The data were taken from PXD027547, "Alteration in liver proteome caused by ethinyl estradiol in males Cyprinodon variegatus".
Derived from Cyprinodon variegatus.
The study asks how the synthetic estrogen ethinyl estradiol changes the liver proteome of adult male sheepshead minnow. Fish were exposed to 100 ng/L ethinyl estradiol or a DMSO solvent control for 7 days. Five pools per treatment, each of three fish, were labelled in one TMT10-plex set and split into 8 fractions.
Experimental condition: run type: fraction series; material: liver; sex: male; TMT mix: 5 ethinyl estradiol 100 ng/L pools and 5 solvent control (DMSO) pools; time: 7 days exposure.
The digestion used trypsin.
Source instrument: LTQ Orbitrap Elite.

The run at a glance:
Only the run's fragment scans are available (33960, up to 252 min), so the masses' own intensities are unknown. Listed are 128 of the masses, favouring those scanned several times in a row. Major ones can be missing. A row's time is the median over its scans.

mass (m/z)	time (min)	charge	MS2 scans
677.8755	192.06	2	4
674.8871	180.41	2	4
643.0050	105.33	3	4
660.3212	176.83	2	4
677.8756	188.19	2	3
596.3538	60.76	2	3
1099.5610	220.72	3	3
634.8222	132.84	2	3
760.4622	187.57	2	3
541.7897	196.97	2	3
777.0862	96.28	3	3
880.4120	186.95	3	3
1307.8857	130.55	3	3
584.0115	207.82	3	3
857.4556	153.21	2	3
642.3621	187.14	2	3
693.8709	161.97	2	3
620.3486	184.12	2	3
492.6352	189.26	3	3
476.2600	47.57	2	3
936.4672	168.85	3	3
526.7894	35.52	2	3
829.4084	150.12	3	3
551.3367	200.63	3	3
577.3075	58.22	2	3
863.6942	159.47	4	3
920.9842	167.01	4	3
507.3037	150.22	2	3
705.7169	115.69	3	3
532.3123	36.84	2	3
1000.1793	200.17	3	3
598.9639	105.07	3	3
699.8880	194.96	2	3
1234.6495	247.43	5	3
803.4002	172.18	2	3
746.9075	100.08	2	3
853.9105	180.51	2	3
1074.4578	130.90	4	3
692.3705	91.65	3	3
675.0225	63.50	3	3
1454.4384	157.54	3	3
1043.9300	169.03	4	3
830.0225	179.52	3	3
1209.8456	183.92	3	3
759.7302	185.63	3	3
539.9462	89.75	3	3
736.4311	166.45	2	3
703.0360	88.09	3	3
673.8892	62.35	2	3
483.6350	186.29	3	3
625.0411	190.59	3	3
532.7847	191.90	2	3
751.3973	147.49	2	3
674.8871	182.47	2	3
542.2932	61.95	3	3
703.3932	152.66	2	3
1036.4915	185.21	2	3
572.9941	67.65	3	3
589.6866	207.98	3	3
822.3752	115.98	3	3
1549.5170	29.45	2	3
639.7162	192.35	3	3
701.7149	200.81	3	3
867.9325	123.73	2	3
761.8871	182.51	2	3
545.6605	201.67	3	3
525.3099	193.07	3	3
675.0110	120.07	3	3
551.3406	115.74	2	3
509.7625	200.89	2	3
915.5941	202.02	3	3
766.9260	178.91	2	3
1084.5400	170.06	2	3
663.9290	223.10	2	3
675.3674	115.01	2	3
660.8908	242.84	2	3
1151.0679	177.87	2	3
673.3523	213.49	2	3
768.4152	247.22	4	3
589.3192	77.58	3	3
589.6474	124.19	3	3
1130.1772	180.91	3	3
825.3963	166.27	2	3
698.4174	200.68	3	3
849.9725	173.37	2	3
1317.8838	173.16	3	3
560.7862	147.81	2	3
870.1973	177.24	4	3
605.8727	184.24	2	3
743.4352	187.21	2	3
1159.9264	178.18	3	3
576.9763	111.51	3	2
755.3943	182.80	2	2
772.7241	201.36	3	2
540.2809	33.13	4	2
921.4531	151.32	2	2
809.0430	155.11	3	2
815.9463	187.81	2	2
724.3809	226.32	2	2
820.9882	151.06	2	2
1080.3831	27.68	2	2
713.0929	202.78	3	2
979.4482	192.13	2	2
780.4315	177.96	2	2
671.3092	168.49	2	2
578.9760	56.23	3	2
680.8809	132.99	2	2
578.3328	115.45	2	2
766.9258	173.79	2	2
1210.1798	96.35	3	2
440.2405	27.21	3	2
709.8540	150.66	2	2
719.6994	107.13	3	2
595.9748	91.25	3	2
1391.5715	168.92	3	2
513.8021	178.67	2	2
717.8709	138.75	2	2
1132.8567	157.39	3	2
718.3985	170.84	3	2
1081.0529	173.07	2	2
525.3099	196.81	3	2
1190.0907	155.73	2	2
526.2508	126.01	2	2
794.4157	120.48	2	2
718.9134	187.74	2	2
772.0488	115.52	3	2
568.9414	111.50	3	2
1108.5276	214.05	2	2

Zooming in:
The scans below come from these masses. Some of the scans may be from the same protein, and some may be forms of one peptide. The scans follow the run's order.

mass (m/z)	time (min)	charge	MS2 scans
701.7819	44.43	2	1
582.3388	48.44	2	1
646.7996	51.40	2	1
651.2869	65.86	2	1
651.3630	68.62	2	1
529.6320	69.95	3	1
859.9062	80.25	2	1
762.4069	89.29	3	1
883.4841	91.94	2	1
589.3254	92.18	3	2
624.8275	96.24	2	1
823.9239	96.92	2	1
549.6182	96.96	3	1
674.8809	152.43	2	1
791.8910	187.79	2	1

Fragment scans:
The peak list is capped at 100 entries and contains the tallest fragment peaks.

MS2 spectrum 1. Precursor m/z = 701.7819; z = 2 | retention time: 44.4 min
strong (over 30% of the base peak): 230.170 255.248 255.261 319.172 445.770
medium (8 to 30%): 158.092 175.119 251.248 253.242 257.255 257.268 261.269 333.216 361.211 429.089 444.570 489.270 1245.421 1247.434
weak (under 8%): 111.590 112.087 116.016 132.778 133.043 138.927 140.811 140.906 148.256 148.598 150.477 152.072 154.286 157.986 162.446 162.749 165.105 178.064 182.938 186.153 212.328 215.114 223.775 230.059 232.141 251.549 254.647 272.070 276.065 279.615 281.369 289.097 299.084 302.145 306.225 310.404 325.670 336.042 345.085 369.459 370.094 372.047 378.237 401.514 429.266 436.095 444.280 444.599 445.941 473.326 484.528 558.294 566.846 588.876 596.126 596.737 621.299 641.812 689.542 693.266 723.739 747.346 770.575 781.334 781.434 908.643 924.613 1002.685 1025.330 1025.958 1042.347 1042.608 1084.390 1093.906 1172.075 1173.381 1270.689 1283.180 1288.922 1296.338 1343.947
Peaks accounted for:
175.119: y1 +R
232.141: y2 +G
319.172: y3 +S
1042.347: y8
361.211: b1 +[TMT6plex]-M
489.270: b2 +Q
1084.390: b6
158.092: y1-NH3
215.114: y2-NH3
302.145: y3-NH3
1025.330: y8-NH3
333.216: a1
621.299: a3
693.266: precursor-NH3++
112.087: Imm-R-NH3
133.043: Imm-C(cam)
230.170: intact tag
Rank 1: [TMT6plex]-MQC[Carbamidomethyl]C[Carbamidomethyl]C[Carbamidomethyl]DSGR
Posterior probability: 0.98
Close rivals: none found
From: Fibrillin-1 (A0A3Q2E0A0)

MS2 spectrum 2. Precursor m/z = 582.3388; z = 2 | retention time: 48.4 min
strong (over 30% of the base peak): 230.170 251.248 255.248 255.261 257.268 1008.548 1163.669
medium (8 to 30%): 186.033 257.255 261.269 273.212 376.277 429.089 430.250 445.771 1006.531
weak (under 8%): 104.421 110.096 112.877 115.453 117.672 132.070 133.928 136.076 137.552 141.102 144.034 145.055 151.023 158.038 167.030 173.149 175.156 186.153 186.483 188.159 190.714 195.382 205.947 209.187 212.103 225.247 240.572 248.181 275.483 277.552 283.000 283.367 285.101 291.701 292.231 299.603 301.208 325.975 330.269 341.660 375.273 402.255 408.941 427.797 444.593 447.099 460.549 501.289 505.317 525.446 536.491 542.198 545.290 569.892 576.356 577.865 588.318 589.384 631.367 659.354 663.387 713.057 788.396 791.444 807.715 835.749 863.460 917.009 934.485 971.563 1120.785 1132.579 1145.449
Peaks accounted for:
376.277: y1 +K[TMT6plex]
505.317: y2 +E
576.356: y3 +A
663.387: y4 +S
863.460: y6 +EA
301.208: b1 +[TMT6plex]-A
430.250: b2 +E
501.289: b3 +A
588.318: b4 +S
659.354: b5 +A
788.396: b6 +E
273.212: a1
402.255: a2
1163.669: precursor
230.170: intact tag
Rank 1: [TMT6plex]-AEASAEK[TMT6plex]
Posterior probability: 0.90
Close rivals: none found
From: histidine--tRNA ligase (A0A3Q2C890)

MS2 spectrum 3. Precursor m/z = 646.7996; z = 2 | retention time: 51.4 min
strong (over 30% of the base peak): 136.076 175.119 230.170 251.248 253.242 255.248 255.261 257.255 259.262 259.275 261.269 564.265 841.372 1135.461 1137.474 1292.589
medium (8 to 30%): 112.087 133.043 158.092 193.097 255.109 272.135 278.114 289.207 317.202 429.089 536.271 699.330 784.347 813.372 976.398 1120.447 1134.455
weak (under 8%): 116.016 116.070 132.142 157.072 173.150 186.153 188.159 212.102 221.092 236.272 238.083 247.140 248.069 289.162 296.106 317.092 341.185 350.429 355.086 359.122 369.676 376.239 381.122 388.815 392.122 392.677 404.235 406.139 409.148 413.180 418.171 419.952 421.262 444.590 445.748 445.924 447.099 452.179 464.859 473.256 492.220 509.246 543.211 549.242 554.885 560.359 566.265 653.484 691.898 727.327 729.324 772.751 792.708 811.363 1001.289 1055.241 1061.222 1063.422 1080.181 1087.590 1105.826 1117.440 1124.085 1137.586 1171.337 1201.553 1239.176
Peaks accounted for:
175.119: y1 +R
289.162: y2 +N
509.246: y4 +GY
566.265: y5 +G
729.324: y6 +Y
976.398: y8 +SC[Carbamidomethyl]
317.202: b1 +[TMT6plex]-S
404.235: b2 +S
564.265: b3 +C[Carbamidomethyl]
727.327: b4 +Y
784.347: b5 +G
841.372: b6 +G
158.092: y1-NH3
272.135: y2-NH3
492.220: y4-NH3
549.242: y5-NH3
289.207: a1
376.239: a2
536.271: a3
699.330: a4
813.372: a6
1292.589: precursor
278.114: internal YGG
381.122: internal C[Carbamidomethyl]YG
112.087: Imm-R-NH3
133.043: Imm-C(cam)
136.076: Imm-Y
230.170: intact tag
Rank 1: [TMT6plex]-SSC[Carbamidomethyl]YGGYNR
Posterior probability: 0.99
Close rivals: none found
From: Fibrillin-1 (A0A3Q2E0A0)

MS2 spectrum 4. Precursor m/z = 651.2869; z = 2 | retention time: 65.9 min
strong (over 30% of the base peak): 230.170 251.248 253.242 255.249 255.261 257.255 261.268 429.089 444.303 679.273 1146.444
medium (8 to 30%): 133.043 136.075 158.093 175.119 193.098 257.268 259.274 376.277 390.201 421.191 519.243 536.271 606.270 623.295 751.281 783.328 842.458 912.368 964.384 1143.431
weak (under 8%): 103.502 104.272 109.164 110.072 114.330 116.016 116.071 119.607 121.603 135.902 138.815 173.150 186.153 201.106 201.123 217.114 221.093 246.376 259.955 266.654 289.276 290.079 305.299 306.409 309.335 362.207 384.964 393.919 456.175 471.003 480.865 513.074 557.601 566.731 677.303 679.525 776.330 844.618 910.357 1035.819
Peaks accounted for:
175.119: y1 +R
623.295: y5
783.328: y6 +C[Carbamidomethyl]
912.368: y7 +E
390.201: b1 +[TMT6plex]-C[Carbamidomethyl]
519.243: b2 +E
679.273: b3 +C[Carbamidomethyl]
776.330: b4 +P
964.384: b6 +MG
158.093: y1-NH3
606.270: y5-NH3
362.207: a1
133.043: Imm-C(cam)
136.075: Imm-Y
230.170: intact tag
Rank 1: [TMT6plex]-C[Carbamidomethyl]EC[Carbamidomethyl]PMGYR
Posterior probability: 0.99
Close rivals: none found
From: Fibrillin-1 (A0A3Q2E0A0)

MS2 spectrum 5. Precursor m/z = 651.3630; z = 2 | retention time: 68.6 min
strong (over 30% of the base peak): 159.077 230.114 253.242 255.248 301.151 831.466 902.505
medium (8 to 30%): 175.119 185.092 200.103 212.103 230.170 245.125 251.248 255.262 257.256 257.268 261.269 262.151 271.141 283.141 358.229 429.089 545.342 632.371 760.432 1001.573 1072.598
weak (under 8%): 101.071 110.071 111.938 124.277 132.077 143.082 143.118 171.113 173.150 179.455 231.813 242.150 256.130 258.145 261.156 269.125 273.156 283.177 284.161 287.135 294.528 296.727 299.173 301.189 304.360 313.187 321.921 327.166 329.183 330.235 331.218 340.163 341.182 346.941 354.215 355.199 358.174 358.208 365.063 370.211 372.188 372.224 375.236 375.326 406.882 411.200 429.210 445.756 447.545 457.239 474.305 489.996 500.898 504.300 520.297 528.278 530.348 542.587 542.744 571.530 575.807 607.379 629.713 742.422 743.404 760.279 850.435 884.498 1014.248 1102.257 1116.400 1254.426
Peaks accounted for:
175.119: y1 +R
262.151: y2 +S
375.236: y3 +L
474.305: y4 +V
545.342: y5 +A
632.371: y6 +S
760.432: y7 +Q
831.466: y8 +A
902.505: y9 +A
1001.573: y10 +V
159.077: b2 +TG
230.114: b3 +A
301.151: b4 +A
245.125: y2-NH3
358.208: y3-NH3
742.422: y7-H2O
743.404: y7-NH3
884.498: y9-H2O
212.103: b3-H2O
283.141: b4-H2O
273.156: a4
143.082: internal AA
143.118: internal AV-CO
171.113: internal AV
200.103: internal AQ
242.150: internal AAV
258.145: internal SAV
269.125: internal AQS-H2O
271.141: internal AAQ
287.135: internal AQS
299.173: internal GAAV
313.187: internal AAVA
358.174: internal AAQS
370.211: internal VAAQ
101.071: Imm-Q
Rank 1: TGAAVAAQSAVLSR
Posterior probability: 0.99
Close rivals: none found
From: Sulfide:quinone oxidoreductase, mitochondrial (A0A3Q2CNB5)

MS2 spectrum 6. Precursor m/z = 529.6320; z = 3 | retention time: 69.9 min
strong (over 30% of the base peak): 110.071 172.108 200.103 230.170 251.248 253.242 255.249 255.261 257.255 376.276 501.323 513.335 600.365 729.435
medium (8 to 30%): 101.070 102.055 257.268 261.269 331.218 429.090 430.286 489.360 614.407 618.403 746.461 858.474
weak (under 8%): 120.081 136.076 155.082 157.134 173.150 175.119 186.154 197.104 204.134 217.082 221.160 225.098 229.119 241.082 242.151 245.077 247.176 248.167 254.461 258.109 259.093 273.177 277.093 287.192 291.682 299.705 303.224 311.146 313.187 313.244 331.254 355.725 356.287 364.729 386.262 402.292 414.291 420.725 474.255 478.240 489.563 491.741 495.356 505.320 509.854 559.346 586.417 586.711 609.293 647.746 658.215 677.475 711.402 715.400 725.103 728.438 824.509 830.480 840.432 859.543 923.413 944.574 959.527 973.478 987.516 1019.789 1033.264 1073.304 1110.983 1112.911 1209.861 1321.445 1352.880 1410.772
Peaks accounted for:
376.276: y1 +K[TMT6plex]
513.335: y2 +H
600.365: y3 +S
973.478: y6 +DEE
331.218: b1 +[TMT6plex]-T
430.286: b2 +V
501.323: b3 +A
614.407: b4 +L
729.435: b5 +D
858.474: b6 +E
987.516: b7 +E
291.682: y3-H2O++
711.402: y4-H2O
840.432: y5-H2O
420.725: y5-H2O++
478.240: y6-H2O++
303.224: a1
402.292: a2
830.480: a6
959.527: a7
102.055: Imm-E
110.071: Imm-H
230.170: intact tag
Rank 1: [TMT6plex]-TVALDEESHK[TMT6plex]
Posterior probability: 0.99
Close rivals: none found
From: Pleiotropic regulator 1 (A0A3Q2FUB3)

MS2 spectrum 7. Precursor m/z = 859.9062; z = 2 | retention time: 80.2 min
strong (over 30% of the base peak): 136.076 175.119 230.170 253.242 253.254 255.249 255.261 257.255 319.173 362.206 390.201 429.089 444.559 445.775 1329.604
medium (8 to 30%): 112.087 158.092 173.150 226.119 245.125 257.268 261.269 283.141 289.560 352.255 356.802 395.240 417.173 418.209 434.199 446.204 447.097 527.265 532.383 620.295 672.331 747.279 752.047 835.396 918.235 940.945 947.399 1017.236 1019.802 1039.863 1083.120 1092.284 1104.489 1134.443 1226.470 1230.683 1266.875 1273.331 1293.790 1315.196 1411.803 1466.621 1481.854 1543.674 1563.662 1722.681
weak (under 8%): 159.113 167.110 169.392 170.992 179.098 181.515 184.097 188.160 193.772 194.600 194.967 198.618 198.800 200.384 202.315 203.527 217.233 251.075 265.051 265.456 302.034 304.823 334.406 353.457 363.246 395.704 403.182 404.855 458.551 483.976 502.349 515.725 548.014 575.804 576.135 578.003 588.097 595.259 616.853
Peaks accounted for:
175.119: y1 +R
319.173: y3 +GS
434.199: y4 +D
620.295: y6 +SV
1104.489: y10
1329.604: y12 +PQ
390.201: b1 +[TMT6plex]-C[Carbamidomethyl]
672.331: b4 +PQG
835.396: b5 +Y
158.092: y1-NH3
245.125: y2-NH3
417.173: y4-NH3
515.725: y9-NH3++
362.206: a1
283.141: internal PQG
403.182: internal TSVD
446.204: internal PQGY
112.087: Imm-R-NH3
136.076: Imm-Y
230.170: intact tag
Rank 1: [TMT6plex]-C[Carbamidomethyl]PQGYYTSVDGSR
Posterior probability: 0.99
Close rivals: none found
From: Fibrillin-1 (A0A3Q2E0A0)

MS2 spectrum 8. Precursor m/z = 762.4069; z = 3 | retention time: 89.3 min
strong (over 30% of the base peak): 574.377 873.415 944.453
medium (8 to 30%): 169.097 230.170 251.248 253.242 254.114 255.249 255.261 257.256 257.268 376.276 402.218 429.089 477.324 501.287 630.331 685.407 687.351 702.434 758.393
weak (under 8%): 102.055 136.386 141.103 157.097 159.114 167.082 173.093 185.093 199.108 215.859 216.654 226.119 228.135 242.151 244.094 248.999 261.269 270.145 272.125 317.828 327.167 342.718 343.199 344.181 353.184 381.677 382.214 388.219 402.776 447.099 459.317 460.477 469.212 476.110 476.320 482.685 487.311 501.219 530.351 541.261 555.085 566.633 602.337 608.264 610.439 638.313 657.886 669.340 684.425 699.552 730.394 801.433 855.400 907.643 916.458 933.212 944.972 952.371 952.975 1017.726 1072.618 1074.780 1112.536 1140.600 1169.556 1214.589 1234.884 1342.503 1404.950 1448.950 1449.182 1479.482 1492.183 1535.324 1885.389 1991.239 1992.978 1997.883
Peaks accounted for:
376.276: y1 +K[TMT6plex]
477.324: y2 +T
574.377: y3 +P
702.434: y4 +Q
1072.618: y8
402.218: b2 +[TMT6plex]-GD
501.287: b3 +V
630.331: b4 +E
687.351: b5 +G
758.393: b6 +A
873.415: b7 +D
944.453: b8 +A
1112.536: b10 +PA
459.317: y2-H2O
684.425: y4-H2O
685.407: y4-NH3
342.718: y4-H2O++
669.340: b5-H2O
855.400: b7-H2O
602.337: a4
730.394: a6
916.458: a8
141.103: internal AP-CO
157.097: internal PS-CO
167.082: internal PS-H2O
169.097: internal AP
173.093: internal AT
185.093: internal PS
199.108: internal TP
226.119: internal QP
228.135: internal VQ
244.094: internal GAD
254.114: internal PSS-H2O
270.145: internal PAT
272.125: internal PSS
327.167: internal QPT
541.261: internal PATPSS
102.055: Imm-E
230.170: intact tag
Rank 1: [TMT6plex]-GDVEGADAPATPSSVQPTK[TMT6plex]
Posterior probability: 0.99
Close rivals: none found
From: 5'-AMP-activated protein kinase catalytic subunit alpha-1 (A0A3Q2CI19)

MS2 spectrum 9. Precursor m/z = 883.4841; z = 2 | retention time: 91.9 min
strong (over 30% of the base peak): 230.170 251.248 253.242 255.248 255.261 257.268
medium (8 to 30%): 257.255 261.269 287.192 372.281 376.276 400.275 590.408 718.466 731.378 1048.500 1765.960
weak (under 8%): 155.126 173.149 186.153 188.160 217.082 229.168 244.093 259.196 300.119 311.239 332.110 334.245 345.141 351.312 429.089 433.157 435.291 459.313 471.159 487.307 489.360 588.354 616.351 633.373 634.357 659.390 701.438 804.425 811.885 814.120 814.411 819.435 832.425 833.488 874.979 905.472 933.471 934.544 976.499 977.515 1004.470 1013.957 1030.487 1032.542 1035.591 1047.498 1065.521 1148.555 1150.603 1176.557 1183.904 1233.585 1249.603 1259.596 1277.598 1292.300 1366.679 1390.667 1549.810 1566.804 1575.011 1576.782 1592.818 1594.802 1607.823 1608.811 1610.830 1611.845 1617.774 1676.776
Peaks accounted for:
376.276: y1 +K[TMT6plex]
489.360: y2 +L
590.408: y3 +T
718.466: y4 +Q
833.488: y5 +D
934.544: y6 +T
1035.591: y7 +T
1366.679: y10 +SED
287.192: b1 +[TMT6plex]-G
400.275: b2 +L
487.307: b3 +S
616.351: b4 +E
731.378: b5 +D
832.425: b6 +T
933.471: b7 +T
1048.500: b8 +D
1176.557: b9 +Q
1277.598: b10 +T
701.438: y4-NH3
814.411: b6-H2O
1030.487: b8-H2O
1259.596: b10-H2O
259.196: a1
372.281: a2
459.313: a3
588.354: a4
804.425: a6
905.472: a7
1249.603: a10
1765.960: precursor
332.110: internal SED
345.141: internal TDQ
433.157: internal SEDT
230.170: intact tag
Rank 1: [TMT6plex]-GLSEDTTDQTLK[TMT6plex]
Posterior probability: 0.99
Close rivals: none found
From: Nucleolin (A0A3Q2CX89)

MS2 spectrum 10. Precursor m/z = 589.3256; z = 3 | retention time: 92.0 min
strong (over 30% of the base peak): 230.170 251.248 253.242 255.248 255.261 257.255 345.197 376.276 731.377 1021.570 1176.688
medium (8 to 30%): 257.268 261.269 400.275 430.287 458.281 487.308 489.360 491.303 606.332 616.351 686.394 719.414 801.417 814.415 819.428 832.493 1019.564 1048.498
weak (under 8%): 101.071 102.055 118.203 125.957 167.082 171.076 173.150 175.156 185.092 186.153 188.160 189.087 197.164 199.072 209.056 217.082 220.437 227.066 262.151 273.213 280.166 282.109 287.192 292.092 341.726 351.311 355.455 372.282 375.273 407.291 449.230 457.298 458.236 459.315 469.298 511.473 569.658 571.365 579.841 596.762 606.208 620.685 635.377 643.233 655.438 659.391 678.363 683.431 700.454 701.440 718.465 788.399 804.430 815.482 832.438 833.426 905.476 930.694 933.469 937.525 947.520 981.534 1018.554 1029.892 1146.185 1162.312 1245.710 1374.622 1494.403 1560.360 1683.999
The same neutral mass as scan 9, in a different charge state and at about the same time. Recurring here: scan 9's b3, b4, b5, b7, b8, y1, y2 and y4.
Peaks accounted for:
376.276: y1 +K[TMT6plex]
489.360: y2 +L
718.465: y4 +QT
287.192: b1 +[TMT6plex]-G
400.275: b2 +L
487.308: b3 +S
616.351: b4 +E
731.377: b5 +D
933.469: b7 +TT
1048.498: b8 +D
700.454: y4-H2O
701.440: y4-NH3
815.482: y5-H2O
1018.554: y7-NH3
469.298: b3-H2O
814.415: b6-H2O
372.282: a2
459.315: a3
905.476: a7
101.071: Imm-Q
102.055: Imm-E
230.170: intact tag
Rank 1: [TMT6plex]-GLSEDTTDQTLK[TMT6plex]
Posterior probability: 0.99
Close rivals: none found
From: Nucleolin (A0A3Q2CX89)

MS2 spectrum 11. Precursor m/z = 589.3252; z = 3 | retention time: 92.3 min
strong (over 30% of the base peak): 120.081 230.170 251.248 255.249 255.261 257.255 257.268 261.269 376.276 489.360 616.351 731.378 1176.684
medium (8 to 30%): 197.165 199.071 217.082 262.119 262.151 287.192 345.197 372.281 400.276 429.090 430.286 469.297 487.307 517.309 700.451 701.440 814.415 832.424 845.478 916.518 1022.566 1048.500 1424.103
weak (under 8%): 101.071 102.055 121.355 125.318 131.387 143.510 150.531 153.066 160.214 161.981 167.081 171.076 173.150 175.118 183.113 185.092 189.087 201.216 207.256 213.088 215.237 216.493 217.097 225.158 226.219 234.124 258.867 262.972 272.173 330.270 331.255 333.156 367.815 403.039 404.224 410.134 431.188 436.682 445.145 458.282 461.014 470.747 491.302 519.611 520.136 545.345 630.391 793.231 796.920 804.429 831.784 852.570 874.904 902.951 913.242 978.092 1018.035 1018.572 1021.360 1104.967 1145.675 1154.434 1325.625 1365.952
The same neutral mass as scan 9, at another charge and at about the same time. Recurring here: that scan's b2, b3, b4, b5, b6, b8, y1 and y2.
Peaks accounted for:
376.276: y1 +K[TMT6plex]
489.360: y2 +L
287.192: b1 +[TMT6plex]-G
400.276: b2 +L
487.307: b3 +S
616.351: b4 +E
731.378: b5 +D
832.424: b6 +T
1048.500: b8 +TD
700.451: y4-H2O
701.440: y4-NH3
1018.572: y7-NH3
469.297: b3-H2O
814.415: b6-H2O
372.281: a2
804.429: a6
101.071: Imm-Q
102.055: Imm-E
230.170: intact tag
Rank 1: [TMT6plex]-GLSEDTTDQTLK[TMT6plex]
Posterior probability: 0.99
Close rivals: none found
From: Nucleolin (A0A3Q2CX89)

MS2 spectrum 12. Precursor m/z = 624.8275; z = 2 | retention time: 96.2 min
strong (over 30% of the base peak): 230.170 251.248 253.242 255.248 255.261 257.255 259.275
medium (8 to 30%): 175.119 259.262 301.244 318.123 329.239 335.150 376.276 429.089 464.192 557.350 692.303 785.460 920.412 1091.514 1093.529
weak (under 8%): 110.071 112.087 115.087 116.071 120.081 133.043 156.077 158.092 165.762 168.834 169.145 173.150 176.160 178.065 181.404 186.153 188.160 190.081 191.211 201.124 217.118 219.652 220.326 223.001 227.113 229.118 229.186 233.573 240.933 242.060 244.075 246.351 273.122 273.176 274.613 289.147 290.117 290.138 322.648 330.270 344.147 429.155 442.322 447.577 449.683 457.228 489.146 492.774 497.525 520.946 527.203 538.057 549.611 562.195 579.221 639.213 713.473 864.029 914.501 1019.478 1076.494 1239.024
Peaks accounted for:
175.119: y1 +R
335.150: y2 +C[Carbamidomethyl]
464.192: y3 +E
579.221: y4 +D
290.117: y4++
692.303: y5 +I
920.412: y7 +ID
329.239: b1 +[TMT6plex]-V
442.322: b2 +I
557.350: b3 +D
785.460: b5 +ID
914.501: b6 +E
158.092: y1-NH3
318.123: y2-NH3
562.195: y4-NH3
301.244: a1
344.147: internal DID
457.228: internal IDID
112.087: Imm-R-NH3
133.043: Imm-C(cam)
230.170: intact tag
Rank 1: [TMT6plex]-VIDIDEC[Carbamidomethyl]R
Posterior probability: 0.99
Close rivals: none found
From: Fibrillin-1 (A0A3Q2E0A0)

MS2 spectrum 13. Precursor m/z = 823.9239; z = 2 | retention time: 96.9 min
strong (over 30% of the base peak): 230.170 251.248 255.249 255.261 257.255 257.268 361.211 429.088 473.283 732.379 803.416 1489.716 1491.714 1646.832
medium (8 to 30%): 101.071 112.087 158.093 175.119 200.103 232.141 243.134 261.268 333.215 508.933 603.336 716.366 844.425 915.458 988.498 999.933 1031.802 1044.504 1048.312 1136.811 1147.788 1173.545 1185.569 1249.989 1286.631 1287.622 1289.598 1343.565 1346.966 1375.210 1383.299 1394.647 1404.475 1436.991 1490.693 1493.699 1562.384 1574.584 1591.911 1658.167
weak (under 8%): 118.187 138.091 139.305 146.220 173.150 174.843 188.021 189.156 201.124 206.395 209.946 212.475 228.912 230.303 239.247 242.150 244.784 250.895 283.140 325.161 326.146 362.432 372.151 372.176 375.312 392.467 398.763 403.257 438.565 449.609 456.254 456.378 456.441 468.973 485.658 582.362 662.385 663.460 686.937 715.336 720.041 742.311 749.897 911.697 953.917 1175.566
Peaks accounted for:
175.119: y1 +R
232.141: y2 +G
473.283: y4 +LQ
716.366: y7 +GAD
844.425: y8 +Q
915.458: y9 +A
1044.504: y10 +E
1173.545: y11 +E
1286.631: y12 +L
361.211: b1 +[TMT6plex]-M
603.336: b3 +LE
732.379: b4 +E
803.416: b5 +A
988.498: b7 +QG
158.093: y1-NH3
456.254: y4-NH3
333.215: a1
1646.832: precursor
372.151: internal QGAD
372.176: internal LEE
101.071: Imm-Q
112.087: Imm-R-NH3
230.170: intact tag
Rank 1: [TMT6plex]-MLEEAQGADLQGR
Posterior probability: 0.99
Close rivals: none found
From: Nucleolin (A0A3Q2CX89)

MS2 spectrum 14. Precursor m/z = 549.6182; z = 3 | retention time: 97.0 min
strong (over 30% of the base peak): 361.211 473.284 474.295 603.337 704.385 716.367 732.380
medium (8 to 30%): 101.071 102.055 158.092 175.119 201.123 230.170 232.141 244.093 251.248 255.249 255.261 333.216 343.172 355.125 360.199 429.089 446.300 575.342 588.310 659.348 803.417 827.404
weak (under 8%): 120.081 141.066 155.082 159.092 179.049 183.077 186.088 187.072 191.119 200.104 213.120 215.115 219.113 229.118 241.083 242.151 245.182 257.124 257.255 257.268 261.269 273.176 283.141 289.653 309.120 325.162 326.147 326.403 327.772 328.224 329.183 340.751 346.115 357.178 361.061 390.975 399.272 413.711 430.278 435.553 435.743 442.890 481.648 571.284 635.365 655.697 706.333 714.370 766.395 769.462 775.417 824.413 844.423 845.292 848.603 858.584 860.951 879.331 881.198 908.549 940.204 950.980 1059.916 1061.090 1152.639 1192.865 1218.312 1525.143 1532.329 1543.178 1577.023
The same neutral mass as scan 13, at another charge and at about the same time. Recurring here: that scan's b3, b4, b5, y1, y2, y4, y7 and y8.
Peaks accounted for:
175.119: y1 +R
232.141: y2 +G
360.199: y3 +Q
473.284: y4 +L
588.310: y5 +D
659.348: y6 +A
716.367: y7 +G
844.423: y8 +Q
361.211: b1 +[TMT6plex]-M
474.295: b2 +L
603.337: b3 +E
732.380: b4 +E
803.417: b5 +A
158.092: y1-NH3
215.115: y2-NH3
343.172: y3-NH3
571.284: y5-NH3
827.404: y8-NH3
413.711: y8-H2O++
714.370: b4-H2O
333.216: a1
446.300: a2
575.342: a3
704.385: a4
775.417: a5
186.088: internal QG
187.072: internal AD
200.104: internal AQ
201.123: internal DL-CO
229.118: internal DL
242.151: internal LQ
244.093: internal GAD
257.124: internal AQG
357.178: internal DLQ
101.071: Imm-Q
102.055: Imm-E
230.170: intact tag
Rank 1: [TMT6plex]-MLEEAQGADLQGR
Posterior probability: 0.99
Close rivals: none found
From: Nucleolin (A0A3Q2CX89)

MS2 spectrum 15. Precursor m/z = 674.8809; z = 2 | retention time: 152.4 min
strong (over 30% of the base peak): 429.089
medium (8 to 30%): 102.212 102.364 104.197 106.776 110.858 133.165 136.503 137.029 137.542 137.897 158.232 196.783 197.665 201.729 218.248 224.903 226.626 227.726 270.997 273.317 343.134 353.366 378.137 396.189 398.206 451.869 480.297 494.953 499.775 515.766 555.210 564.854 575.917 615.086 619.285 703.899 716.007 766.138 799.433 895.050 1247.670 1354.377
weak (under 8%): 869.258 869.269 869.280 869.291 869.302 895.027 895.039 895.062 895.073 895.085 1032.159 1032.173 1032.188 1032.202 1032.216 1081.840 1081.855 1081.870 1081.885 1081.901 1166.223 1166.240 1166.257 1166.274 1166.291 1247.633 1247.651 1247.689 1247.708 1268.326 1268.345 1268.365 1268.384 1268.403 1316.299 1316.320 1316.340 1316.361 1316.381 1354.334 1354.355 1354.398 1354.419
Peaks accounted for: no ion series assigned
Rank 1: no confident match

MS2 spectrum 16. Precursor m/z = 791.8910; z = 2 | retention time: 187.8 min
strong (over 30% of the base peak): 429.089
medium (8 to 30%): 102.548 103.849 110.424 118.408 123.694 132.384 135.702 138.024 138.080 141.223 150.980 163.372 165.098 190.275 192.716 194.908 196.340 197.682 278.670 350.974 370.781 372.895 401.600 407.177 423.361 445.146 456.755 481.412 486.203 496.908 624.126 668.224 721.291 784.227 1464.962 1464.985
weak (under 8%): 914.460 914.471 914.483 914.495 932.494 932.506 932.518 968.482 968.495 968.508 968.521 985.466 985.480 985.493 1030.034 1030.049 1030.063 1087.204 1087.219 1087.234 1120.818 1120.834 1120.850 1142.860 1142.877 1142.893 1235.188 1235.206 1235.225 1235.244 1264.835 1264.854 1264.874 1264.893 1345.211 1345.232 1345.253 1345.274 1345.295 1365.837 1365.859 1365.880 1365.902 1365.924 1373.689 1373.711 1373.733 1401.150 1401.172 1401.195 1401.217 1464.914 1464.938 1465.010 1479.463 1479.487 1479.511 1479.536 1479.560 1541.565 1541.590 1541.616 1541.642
Peaks accounted for: no ion series assigned
Rank 1: no peptide assigned

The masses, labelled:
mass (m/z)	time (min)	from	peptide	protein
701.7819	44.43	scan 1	[TMT6plex]-MQC[Carbamidomethyl]C[Carbamidomethyl]C[Carbamidomethyl]DSGR	Fibrillin-1 (A0A3Q2E0A0)
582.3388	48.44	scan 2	[TMT6plex]-AEASAEK[TMT6plex]	histidine--tRNA ligase (A0A3Q2C890)
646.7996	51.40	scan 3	[TMT6plex]-SSC[Carbamidomethyl]YGGYNR	Fibrillin-1 (A0A3Q2E0A0)
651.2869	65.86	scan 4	[TMT6plex]-C[Carbamidomethyl]EC[Carbamidomethyl]PMGYR	Fibrillin-1 (A0A3Q2E0A0)
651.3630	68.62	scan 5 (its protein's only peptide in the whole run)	TGAAVAAQSAVLSR	Sulfide:quinone oxidoreductase, mitochondrial (A0A3Q2CNB5) (rests on one peptide)
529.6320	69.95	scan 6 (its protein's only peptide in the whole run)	[TMT6plex]-TVALDEESHK[TMT6plex]	Pleiotropic regulator 1 (A0A3Q2FUB3) (rests on one peptide)
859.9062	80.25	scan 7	[TMT6plex]-C[Carbamidomethyl]PQGYYTSVDGSR	Fibrillin-1 (A0A3Q2E0A0)
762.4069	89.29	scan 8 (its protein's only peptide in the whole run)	[TMT6plex]-GDVEGADAPATPSSVQPTK[TMT6plex]	5'-AMP-activated protein kinase catalytic subunit alpha-1 (A0A3Q2CI19) (rests on one peptide)
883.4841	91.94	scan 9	[TMT6plex]-GLSEDTTDQTLK[TMT6plex]	Nucleolin (A0A3Q2CX89)
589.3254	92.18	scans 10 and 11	[TMT6plex]-GLSEDTTDQTLK[TMT6plex]	Nucleolin (A0A3Q2CX89)
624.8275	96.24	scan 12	[TMT6plex]-VIDIDEC[Carbamidomethyl]R	Fibrillin-1 (A0A3Q2E0A0)
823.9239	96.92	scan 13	[TMT6plex]-MLEEAQGADLQGR	Nucleolin (A0A3Q2CX89)
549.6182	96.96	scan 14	[TMT6plex]-MLEEAQGADLQGR	Nucleolin (A0A3Q2CX89)
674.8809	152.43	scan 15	unlabelled	-
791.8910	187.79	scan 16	unlabelled	-

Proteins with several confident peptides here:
- Scans 1, 3, 4, 7 and 12: 5 peptides of Fibrillin-1 (A0A3Q2E0A0). These scans cover residues 277-289, 318-326, 643-651, 1747-1754 and 2120-2127 of its 2829 residues.
- Scans 9, 10, 11, 13 and 14: 2 peptides of Nucleolin (A0A3Q2CX89). These scans cover residues 414-426 and 545-556 of its 685 residues.